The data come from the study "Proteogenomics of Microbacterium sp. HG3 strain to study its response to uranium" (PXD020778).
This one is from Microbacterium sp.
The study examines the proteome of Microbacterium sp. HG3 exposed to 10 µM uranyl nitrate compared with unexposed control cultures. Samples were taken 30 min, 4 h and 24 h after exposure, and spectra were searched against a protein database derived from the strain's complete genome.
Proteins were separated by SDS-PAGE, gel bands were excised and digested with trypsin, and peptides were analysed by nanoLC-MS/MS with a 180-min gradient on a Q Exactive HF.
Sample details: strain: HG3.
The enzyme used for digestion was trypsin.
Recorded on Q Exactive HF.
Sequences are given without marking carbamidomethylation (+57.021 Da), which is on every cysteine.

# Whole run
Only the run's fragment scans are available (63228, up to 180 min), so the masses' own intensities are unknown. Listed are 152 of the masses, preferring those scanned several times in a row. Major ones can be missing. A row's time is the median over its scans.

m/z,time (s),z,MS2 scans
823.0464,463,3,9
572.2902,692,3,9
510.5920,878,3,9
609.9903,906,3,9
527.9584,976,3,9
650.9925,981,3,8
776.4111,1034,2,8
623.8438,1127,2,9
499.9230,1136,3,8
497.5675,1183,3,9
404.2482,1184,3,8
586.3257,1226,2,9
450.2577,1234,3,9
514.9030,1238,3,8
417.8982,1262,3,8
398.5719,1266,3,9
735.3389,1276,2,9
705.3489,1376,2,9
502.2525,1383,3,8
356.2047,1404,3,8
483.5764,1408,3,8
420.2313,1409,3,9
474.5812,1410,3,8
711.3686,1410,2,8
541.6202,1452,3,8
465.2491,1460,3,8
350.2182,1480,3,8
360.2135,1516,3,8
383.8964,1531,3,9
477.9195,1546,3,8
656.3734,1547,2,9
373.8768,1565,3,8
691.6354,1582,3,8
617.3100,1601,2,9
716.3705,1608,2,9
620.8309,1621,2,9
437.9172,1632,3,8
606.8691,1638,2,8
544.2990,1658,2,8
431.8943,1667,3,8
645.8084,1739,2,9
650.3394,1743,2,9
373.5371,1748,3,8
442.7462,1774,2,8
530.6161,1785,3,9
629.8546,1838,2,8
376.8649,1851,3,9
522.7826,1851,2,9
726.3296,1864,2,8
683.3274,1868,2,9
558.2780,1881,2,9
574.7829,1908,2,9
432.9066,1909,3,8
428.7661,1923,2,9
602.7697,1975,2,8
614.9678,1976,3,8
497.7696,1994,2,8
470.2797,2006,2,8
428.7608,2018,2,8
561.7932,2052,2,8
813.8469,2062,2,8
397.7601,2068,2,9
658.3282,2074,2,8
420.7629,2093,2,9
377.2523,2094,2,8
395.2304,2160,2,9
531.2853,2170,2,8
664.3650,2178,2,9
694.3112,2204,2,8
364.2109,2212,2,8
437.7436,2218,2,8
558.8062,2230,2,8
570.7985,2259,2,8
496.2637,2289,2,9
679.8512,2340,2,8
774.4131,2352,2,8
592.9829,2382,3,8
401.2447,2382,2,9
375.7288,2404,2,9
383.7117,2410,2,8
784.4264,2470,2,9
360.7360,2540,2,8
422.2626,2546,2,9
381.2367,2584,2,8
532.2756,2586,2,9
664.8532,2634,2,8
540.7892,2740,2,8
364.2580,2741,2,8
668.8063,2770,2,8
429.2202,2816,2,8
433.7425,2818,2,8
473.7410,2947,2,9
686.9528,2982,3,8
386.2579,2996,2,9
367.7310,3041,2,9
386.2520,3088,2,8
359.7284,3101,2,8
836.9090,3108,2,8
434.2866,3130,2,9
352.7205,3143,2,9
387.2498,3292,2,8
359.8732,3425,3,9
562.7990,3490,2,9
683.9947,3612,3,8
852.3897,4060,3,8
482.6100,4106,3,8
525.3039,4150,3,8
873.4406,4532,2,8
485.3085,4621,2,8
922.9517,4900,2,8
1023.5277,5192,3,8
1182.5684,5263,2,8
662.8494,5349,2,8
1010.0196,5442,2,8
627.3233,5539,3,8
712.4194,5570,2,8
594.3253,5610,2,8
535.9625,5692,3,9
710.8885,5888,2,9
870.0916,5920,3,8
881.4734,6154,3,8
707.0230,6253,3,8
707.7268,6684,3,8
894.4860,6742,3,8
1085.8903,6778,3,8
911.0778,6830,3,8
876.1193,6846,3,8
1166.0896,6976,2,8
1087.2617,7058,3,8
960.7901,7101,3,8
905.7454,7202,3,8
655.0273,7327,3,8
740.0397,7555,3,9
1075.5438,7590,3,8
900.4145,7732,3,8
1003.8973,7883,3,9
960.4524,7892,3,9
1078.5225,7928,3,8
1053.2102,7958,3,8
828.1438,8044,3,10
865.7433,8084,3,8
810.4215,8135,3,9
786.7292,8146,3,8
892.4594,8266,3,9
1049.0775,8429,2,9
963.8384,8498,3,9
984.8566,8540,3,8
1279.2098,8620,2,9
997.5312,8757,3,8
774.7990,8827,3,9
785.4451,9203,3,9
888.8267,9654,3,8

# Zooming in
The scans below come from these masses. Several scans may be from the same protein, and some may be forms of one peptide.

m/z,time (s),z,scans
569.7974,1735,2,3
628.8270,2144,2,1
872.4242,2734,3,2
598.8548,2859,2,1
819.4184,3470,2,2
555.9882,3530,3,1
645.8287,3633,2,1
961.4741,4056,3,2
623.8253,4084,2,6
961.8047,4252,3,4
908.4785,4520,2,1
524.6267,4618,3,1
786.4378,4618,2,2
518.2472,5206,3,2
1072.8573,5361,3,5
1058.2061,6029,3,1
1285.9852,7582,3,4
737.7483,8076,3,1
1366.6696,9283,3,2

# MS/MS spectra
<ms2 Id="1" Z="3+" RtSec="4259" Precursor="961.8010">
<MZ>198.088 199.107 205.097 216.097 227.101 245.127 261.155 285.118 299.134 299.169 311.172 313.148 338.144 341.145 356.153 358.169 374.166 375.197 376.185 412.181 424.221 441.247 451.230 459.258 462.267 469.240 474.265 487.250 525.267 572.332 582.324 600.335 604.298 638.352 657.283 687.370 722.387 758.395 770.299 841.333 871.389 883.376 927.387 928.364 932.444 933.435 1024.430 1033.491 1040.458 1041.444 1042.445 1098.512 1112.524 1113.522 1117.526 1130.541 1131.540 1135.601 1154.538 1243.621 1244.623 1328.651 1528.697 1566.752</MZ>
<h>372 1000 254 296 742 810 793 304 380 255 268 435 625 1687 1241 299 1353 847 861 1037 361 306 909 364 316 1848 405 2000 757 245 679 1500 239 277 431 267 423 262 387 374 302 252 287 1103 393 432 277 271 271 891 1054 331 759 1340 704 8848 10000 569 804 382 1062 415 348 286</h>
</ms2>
Peptide candidates:
* GSASAIISAN(deam)GGEPENALIPTNTNEVNGGK	likely, 75%
* GSASAIISANGGEPEN(deam)ALIPTNTNEVNGGK	long shot, 10%
The site of the modification is ambiguous.
Assignments for the leading candidate:
b3-H2O	198.088
int(PT)	199.107
b3	216.097
int(EP)	227.101
y3	261.155
b4-H2O	285.118
int(NAL)	299.169
int(PTN)	313.148
int(PEN)	341.145
b5-H2O	356.153
y4-NH3	358.169
b5	374.166
y4	375.197
int(PENA)	412.181
a6	459.258
b6-H2O	469.240
y5	474.265
b6	487.250
int(PENAL)	525.267
b7-H2O	582.324
b7	600.335
int(PENALI)	638.352
int(PTNTNE)	657.283
b8	687.370
b9	758.395
y9	932.444
y10	1033.491
b13-H2O	1098.512
y11-H2O	1112.524
y11-NH3	1113.522
y11	1130.541
y11 M+1	1131.540
y12	1243.621

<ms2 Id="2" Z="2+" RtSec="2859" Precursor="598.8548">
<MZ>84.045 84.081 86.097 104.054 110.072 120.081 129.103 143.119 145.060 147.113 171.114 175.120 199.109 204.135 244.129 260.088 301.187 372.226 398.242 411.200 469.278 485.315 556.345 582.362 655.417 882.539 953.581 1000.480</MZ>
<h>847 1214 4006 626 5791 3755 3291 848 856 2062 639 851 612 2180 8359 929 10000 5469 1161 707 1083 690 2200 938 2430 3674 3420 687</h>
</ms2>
Peptide candidates:
* SGVAGGIVAIAPGK	near certain, 99%
Assignments:
imm. K-NH3	84.081
imm. L/I	86.097
y1-H2O	129.103
int(VA-CO)	143.119
b2	145.060
y1	147.113
int(VA)	171.114
y2	204.135
b3	244.129
y3	301.187
y4	372.226
b6-H2O	411.200
y5	485.315
y6	556.345
y7	655.417
y10	882.539
y11	953.581

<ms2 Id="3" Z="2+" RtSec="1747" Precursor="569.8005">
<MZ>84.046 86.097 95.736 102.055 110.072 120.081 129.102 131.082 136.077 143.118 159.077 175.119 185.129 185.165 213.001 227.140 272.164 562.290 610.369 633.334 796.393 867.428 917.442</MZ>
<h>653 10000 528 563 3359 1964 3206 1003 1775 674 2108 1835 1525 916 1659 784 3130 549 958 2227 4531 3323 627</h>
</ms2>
Peptide candidates:
* SALAYANVSSR	very likely, 90%
Assignments:
imm. L/I	86.097
a2	131.082
imm. Y	136.077
b2	159.077
y1	175.119
int(AL)	185.129
b3	272.164
y5	562.290
y6	633.334
y7	796.393
y8	867.428

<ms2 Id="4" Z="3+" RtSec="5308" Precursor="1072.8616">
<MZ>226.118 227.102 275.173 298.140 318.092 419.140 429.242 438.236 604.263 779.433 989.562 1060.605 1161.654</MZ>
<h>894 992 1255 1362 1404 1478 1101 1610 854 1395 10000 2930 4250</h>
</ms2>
Peptide candidates:
* SDDTPEAIGHRLDIYENETAPILEVYGAK	very likely, 90%
Assignments:
int(PE)	227.102
y3	275.173
int(PEA)	298.140
b3	318.092
b4	419.140
y4	438.236
y7	779.433
y9	989.562
y10	1060.605
y11	1161.654

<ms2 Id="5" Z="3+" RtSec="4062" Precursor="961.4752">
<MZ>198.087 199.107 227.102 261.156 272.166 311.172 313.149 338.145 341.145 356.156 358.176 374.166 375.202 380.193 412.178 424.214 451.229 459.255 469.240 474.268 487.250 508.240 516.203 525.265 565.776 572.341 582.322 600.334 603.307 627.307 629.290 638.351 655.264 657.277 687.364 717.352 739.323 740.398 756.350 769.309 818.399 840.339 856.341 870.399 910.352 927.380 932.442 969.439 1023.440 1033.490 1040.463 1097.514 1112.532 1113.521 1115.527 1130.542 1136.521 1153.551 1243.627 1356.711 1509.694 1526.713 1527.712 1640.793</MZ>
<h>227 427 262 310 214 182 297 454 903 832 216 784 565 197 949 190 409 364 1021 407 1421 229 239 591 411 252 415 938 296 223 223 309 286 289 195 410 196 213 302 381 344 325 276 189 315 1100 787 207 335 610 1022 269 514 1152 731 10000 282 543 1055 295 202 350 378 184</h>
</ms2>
Peptide candidates:
* GSASAIISANGGEPENALIPTNTNEVNGGK	near certain, 99%
Assignments:
b3-H2O	198.087
int(PT)	199.107
int(EP)	227.102
y3	261.156
int(PTN)	313.149
int(PEN)	341.145
b5-H2O	356.156
y4-NH3	358.176
b5	374.166
y4	375.202
a6	459.255
b6-H2O	469.240
y5	474.268
b6	487.250
y10-H2O^2+	508.240
int(PENAL)	525.265
y11^2+	565.776
a7	572.341
b7-H2O	582.322
b7	600.334
y6	603.307
int(PENALI)	638.351
b8	687.364
y7	717.352
b9-H2O	740.398
y8	818.399
y9	932.442
y10	1033.490
b13-H2O	1097.514
y11-H2O	1112.532
y11-NH3	1113.521
b13	1115.527
y11	1130.542
y12	1243.627
y13	1356.711
b17	1526.713
b17 M+1	1527.712

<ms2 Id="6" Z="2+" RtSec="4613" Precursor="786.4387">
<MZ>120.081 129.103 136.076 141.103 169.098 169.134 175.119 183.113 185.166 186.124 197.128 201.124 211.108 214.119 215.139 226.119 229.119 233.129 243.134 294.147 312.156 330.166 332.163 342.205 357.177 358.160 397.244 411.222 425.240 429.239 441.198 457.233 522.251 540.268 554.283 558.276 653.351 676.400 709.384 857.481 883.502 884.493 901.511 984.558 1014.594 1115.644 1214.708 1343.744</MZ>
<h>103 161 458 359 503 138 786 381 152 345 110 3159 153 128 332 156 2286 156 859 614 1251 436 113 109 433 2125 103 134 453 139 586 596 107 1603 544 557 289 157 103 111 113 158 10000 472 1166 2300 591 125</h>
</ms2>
Peptide candidates:
* DIEVTIPQSTVTLR	near certain, 99%
Assignments:
y1	175.119
int(TI-H2O)	197.128
a2	201.124
b2-H2O	211.108
int(TI)	215.139
int(PQ)	226.119
b2	229.119
int(IE)	243.134
a3	330.166
int(IEV)	342.205
b3	358.160
b4	457.233
b5-H2O	540.268
b5	558.276
b6-H2O	653.351
y6	676.400
y8-H2O	883.502
y8-NH3	884.493
y8	901.511
y9	1014.594
y10	1115.644
y11	1214.708
y12	1343.744

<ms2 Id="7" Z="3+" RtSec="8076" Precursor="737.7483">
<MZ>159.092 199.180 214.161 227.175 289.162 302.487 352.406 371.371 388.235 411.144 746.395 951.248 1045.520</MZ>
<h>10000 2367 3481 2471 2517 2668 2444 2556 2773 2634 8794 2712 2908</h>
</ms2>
Peptide candidates:
* LIVQLPTSAATAWIVQMVGGR	toss-up, 60%
Assignments:
imm. W	159.092
a2	199.180
b2	227.175
y3	289.162
y4	388.235
y7	746.395

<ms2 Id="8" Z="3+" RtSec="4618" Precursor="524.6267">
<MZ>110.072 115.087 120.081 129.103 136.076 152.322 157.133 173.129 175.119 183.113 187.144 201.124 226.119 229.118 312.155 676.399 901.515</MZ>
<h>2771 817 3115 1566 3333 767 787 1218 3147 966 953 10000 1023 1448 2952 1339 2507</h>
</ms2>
The same neutral mass as scan 6, in a different charge state and at about the same time. Recurring here: that scan's b2, y1, y6 and y8.
Peptide candidates:
* DIEVTIPQSTVTLR	very likely, 90%
Assignments:
y1	175.119
a2	201.124
int(PQ)	226.119
b2	229.118
y6	676.399
y8	901.515

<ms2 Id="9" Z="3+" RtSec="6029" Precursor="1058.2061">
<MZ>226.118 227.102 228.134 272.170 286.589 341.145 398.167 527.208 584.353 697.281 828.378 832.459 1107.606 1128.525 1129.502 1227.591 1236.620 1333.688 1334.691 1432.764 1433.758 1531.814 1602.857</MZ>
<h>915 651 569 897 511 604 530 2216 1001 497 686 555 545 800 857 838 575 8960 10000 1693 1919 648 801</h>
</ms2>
Peptide candidates:
* DPQGESTITAQVIDDAVVPEFQFTPSKPR	very likely, 90%
Assignments:
int(PQ)	226.118
int(PE)	227.102
int(QV)	228.134
y2	272.170
b3	341.145
b4	398.167
b5	527.208
y5	584.353
b7-H2O	697.281
b8	828.378
y7	832.459
y9	1107.606
b11	1128.525
b12	1227.591
y10	1236.620
y11	1333.688
y11 M+1	1334.691
y12	1432.764
y12 M+1	1433.758
y13	1531.814
y14	1602.857

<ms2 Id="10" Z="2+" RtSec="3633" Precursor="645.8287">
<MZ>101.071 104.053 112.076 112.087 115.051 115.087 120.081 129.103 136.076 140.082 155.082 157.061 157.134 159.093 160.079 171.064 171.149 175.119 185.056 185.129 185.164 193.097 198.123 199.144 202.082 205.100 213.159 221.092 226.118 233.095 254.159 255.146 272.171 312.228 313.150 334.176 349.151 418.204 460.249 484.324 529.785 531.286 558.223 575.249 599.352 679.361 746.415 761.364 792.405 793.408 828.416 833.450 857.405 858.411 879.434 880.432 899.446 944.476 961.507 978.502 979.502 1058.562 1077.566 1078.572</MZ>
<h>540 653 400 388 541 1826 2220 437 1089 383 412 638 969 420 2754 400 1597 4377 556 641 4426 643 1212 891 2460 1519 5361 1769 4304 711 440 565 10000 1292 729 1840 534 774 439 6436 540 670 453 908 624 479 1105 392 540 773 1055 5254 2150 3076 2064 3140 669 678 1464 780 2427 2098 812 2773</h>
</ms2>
Peptide candidates:
* MTPQSFDPVLR	near certain, 99%
Assignments:
imm. Q	101.071
imm. M	104.053
imm. R-NH3	112.087
imm. F	120.081
y1	175.119
a2	205.100
b2	233.095
int(PQS)	313.150
y4	484.324
y9^2+	529.785
y5	599.352
y6	746.415
y7	833.450
y8-NH3	944.476
y8	961.507
y9	1058.562
Probable co-eluting peptide: LVVVSNFAGVER (2+), giving b2 213.159, b3 312.228, y4 460.249, y5 531.286, y8 879.434, y9 978.502, y10 1077.566

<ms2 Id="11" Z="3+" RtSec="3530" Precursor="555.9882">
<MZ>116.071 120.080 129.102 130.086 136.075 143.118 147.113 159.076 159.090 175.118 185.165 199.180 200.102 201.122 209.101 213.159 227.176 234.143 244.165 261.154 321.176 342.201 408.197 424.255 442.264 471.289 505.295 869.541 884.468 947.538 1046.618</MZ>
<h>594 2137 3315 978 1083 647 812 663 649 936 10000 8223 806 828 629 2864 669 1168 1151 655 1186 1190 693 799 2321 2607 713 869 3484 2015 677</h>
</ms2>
Peptide candidates:
* LVAAGAHVTIIDLASSK	very likely, 90%
Assignments:
y1-H2O	129.102
y1-NH3	130.086
y1	147.113
a2	185.165
int(AAG)	200.102
b2	213.159
y2	234.143
y3	321.176
int(IID)	342.201
y5	505.295
y9	947.538

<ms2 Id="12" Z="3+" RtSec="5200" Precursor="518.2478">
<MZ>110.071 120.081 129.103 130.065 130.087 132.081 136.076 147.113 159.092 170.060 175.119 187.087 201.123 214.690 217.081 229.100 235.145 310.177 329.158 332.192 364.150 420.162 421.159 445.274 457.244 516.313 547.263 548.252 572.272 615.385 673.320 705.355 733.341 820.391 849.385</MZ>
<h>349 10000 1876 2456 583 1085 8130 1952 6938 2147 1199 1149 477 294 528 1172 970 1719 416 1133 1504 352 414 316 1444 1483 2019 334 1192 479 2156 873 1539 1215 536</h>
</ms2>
Peptide candidates:
* GDRFAWFTDFYK	near certain, 99%
Assignments:
imm. F	120.081
y1-H2O	129.103
y1-NH3	130.087
imm. Y	136.076
y1	147.113
imm. W	159.092
int(TD)	217.081
y2	310.177
b3	329.158
int(FTD)	364.150
y3	457.244
b5	547.263
y4	572.272
y5	673.320
b6	733.341
y6	820.391

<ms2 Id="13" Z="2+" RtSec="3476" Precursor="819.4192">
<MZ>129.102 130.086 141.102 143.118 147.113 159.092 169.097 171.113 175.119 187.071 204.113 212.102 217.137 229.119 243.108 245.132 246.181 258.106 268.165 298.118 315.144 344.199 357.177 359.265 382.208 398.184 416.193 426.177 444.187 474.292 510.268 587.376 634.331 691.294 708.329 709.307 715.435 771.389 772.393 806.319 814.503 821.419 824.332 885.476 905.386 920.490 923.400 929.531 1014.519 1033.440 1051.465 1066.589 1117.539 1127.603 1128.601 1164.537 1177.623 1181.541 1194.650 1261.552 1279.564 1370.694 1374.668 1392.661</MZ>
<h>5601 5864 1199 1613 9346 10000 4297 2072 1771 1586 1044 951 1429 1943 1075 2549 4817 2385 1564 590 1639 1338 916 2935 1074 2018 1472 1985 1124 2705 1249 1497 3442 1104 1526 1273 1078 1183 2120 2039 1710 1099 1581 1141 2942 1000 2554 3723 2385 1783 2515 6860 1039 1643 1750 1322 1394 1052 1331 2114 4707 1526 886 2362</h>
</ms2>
Peptide candidates:
* EGAWQHDVQIDLVK	near certain, 99%
Assignments:
y1-H2O	129.102
y1-NH3	130.086
y1	147.113
imm. W	159.092
b2	187.071
int(ID)	229.119
y2	246.181
b3	258.106
int(WQ)	315.144
int(QID)	357.177
y3	359.265
a4	416.193
b4-H2O	426.177
b4	444.187
y4	474.292
y5	587.376
b6-H2O	691.294
b6	709.307
y6	715.435
b7-H2O	806.319
y7	814.503
b7	824.332
b8-H2O	905.386
b8	923.400
y8	929.531
b9-H2O	1033.440
b9	1051.465
y9	1066.589
b10	1164.537
y10-NH3	1177.623
y10	1194.650
b11-H2O	1261.552
b11	1279.564
b12	1392.661

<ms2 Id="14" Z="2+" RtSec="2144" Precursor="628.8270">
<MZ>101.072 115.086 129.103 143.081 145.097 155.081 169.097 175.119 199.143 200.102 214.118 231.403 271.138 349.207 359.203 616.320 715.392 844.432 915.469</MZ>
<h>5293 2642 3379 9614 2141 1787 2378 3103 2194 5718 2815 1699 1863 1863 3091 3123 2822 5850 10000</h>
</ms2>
Peptide candidates:
* AAAQAEVAWSPR	very likely, 90%
Assignments:
imm. Q	101.072
a2	115.086
b2	143.081
y1	175.119
int(AQ)	200.102
b3	214.118
int(AAQ)	271.138
y3	359.203
y5	616.320
y6	715.392
y7	844.432
y8	915.469

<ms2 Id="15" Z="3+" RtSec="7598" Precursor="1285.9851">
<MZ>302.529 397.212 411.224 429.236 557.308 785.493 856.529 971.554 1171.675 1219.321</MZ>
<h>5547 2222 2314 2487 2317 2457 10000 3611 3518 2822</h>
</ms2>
Peptide candidates:
* ILDSVFAGLAFYDGDGALVNDMAESITVDAPNKVTVK	toss-up, 60%
Assignments:
b4-H2O	411.224
b4	429.236
y7	785.493
y8	856.529
y9	971.554
y11	1171.675

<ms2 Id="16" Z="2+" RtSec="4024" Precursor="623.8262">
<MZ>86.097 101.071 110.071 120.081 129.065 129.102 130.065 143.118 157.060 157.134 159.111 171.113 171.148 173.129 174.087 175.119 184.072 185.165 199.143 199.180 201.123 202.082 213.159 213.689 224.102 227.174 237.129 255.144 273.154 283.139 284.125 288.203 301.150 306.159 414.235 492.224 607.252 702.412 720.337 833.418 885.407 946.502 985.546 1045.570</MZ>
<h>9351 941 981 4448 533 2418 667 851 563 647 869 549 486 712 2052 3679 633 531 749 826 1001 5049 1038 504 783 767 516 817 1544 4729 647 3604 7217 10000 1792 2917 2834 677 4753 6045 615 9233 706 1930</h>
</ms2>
Peptide candidates:
* NSVLLIDADMR	near certain, 99%
Assignments:
imm. L/I	86.097
a2	174.087
y1	175.119
b2-H2O	184.072
int(VL-CO)	185.165
int(LL-CO)	199.180
b2	202.082
int(VL)	213.159
int(LL)	227.174
a3	273.154
b3-H2O	283.139
b3-NH3	284.125
b3	301.150
y2	306.159
b4	414.235
y4	492.224
y5	607.252
y6	720.337
y7	833.418
y8	946.502
y9	1045.570

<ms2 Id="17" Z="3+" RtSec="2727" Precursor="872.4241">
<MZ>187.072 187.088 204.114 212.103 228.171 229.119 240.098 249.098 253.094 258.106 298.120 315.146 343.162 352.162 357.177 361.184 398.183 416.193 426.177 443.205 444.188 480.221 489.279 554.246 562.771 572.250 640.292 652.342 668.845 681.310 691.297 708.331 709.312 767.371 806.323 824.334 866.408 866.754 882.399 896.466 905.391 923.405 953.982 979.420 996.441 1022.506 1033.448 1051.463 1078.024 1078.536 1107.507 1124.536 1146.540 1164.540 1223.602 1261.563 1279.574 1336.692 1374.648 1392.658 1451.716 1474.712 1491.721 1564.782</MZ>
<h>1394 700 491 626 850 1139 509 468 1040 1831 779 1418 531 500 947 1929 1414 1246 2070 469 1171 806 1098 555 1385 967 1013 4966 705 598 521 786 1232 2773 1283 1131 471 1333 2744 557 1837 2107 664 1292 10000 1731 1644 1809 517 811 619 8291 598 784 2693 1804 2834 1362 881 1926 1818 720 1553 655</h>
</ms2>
Relative to scan 13, this peptide measures about 977.43 Da heavier. The peaks in common include scan 13's b4, b6, b7, b8, b9, b10, b11 and b12. Moved by the same mass: that scan's y1 to 1124.536 (y9 here), y2 to 1223.602 (y10 here), y3 to 1336.692 (y11 here), y4 to 1451.716 (y12 here), y5 to 1564.782 (y13 here).
Peptide candidates:
* EGAWQHDVQIDLVKNDDYKGER	near certain, 99%
Assignments:
b2	187.072
int(VK)	228.171
int(ID)	229.119
b3-H2O	240.098
int(HD)	253.094
b3	258.106
int(WQ)	315.146
int(DVQ)	343.162
int(HDV)	352.162
int(QID)	357.177
y3	361.184
a4	416.193
b4-H2O	426.177
int(GAWQ)	443.205
b4	444.188
int(QHDV)	480.221
y4	489.279
y9^2+	562.771
b5	572.250
b11^2+	640.292
y5	652.342
y11^2+	668.845
a6	681.310
b6-H2O	691.297
b6	709.312
y6	767.371
b7-H2O	806.323
b7	824.334
precursor-NH3^3+	866.754
y7	882.399
y15^2+	896.466
b8-H2O	905.391
b8	923.405
y16^2+	953.982
y8-NH3	979.420
y8	996.441
y17^2+	1022.506
b9-H2O	1033.448
b9	1051.463
y18-NH3^2+	1078.024
y9-NH3	1107.507
y9	1124.536
b10-H2O	1146.540
b10	1164.540
y10	1223.602
b11-H2O	1261.563
b11	1279.574
y11	1336.692
b12-H2O	1374.648
b12	1392.658
y12	1451.716
b13-NH3	1474.712
b13	1491.721
y13	1564.782

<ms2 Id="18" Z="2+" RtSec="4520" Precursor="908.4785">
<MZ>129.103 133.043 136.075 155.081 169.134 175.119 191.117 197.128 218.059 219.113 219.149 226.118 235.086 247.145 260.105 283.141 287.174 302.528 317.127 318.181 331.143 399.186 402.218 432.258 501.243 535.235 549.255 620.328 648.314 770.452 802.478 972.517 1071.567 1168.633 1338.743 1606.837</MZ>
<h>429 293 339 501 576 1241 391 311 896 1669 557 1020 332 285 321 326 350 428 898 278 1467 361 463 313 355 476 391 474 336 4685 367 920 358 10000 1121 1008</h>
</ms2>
Peptide candidates:
* AFVCGLPVSDPAAVSVAR	near certain, 99%
Assignments:
imm. C(cam)	133.043
int(PV-CO)	169.134
y1	175.119
a2	191.117
int(PV)	197.128
int(CG)	218.059
b2	219.113
int(FV-CO)	219.149
int(FV)	247.145
int(VC)	260.105
int(VCG)	317.127
b3	318.181
int(CGL)	331.143
int(PVSD)	399.186
y4	432.258
b5	535.235
b6	648.314
y8	770.452
y10	972.517
y12	1168.633
y14	1338.743

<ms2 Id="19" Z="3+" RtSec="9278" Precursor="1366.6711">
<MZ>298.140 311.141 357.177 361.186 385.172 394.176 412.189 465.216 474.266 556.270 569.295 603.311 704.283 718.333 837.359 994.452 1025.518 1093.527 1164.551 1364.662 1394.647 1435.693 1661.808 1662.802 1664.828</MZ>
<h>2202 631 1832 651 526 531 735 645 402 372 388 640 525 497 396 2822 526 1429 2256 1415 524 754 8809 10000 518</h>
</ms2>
Peptide candidates:
* FYTAPEGAYADLLGGNIDVIDQIPEASLAVFEDELGER	very likely, 90%
Assignments:
int(APE)	298.140
b2	311.141
int(IDQ)	357.177
y3	361.186
int(PEAS)	385.172
b3-H2O	394.176
b3	412.189
b4-H2O	465.216
y4	474.266
int(PEASLA)	569.295
y5	603.311
y6	718.333
y8	994.452
y9	1093.527
y10	1164.551
y12	1364.662
b13-H2O	1394.647
y13	1435.693
y15	1661.808
y15 M+1	1662.802

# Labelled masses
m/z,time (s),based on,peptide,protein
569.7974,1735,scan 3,SALAYANVSSR,non-specific protein-tyrosine kinase (A0AAD3ZXN1)
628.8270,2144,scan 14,AAAQAEVAWSPR,beta-N-acetylhexosaminidase (A0AAJ5VD38)
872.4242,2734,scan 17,EGAWQHDVQIDLVKNDDYKGER,ABC transporter substrate-binding protein (A0A4Y4B843)
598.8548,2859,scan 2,SGVAGGIVAIAPGK,-
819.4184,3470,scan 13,EGAWQHDVQIDLVK,ABC transporter substrate-binding protein (A0A4Y4B843)
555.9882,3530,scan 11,LVAAGAHVTIIDLASSK,SDR family NAD(P)-dependent oxidoreductase (A0ACD4B5D3)
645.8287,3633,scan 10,MTPQSFDPVLR,-
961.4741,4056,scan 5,GSASAIISANGGEPENALIPTNTNEVNGGK,ABC transporter substrate-binding protein (A0A4Y4B843)
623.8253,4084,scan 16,NSVLLIDADMR,non-specific protein-tyrosine kinase (A0AAD3ZXN1)
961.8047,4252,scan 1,GSASAIISAN(deam)GGEPENALIPTNTNEVNGGK (site uncertain),ABC transporter substrate-binding protein (A0A4Y4B843)
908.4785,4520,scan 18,AFVCGLPVSDPAAVSVAR,-
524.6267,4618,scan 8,DIEVTIPQSTVTLR,non-specific protein-tyrosine kinase (A0AAD3ZXN1)
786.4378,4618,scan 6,DIEVTIPQSTVTLR,non-specific protein-tyrosine kinase (A0AAD3ZXN1)
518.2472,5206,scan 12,GDRFAWFTDFYK,Alpha/beta hydrolase (A0AAD3ZXG1)
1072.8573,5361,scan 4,SDDTPEAIGHRLDIYENETAPILEVYGAK,-
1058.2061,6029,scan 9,DPQGESTITAQVIDDAVVPEFQFTPSKPR,non-specific protein-tyrosine kinase (A0AAD3ZXN1)
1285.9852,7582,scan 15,ILDSVFAGLAFYDGDGALVNDMAESITVDAPNKVTVK (uncertain),"ABC transporter substrate-binding protein (A0A4Y4B843), if the peptide is right"
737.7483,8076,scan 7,LIVQLPTSAATAWIVQMVGGR (uncertain),"Flagellar motor switch protein FliM (A0ACD4B8P3), if the peptide is right"
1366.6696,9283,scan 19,FYTAPEGAYADLLGGNIDVIDQIPEASLAVFEDELGER,ABC transporter substrate-binding protein (A0A4Y4B843)

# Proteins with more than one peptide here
- Scans 1, 5, 13, 17 and 19: 4 peptides of ABC transporter substrate-binding protein (MLI01_17770, A0A4Y4B843, Microbacterium maritypicum). These scans cover residues 37-66, 216-237 and 248-285 of its 547 residues. Scan 15 may belong here too.
- Scans 3, 6, 8, 9 and 16: 4 peptides of non-specific protein-tyrosine kinase (F6W70_12350, A0AAD3ZXN1, Microbacterium maritypicum). These scans cover residues 106-119, 152-180, 255-265 and 296-306 of its 450 residues.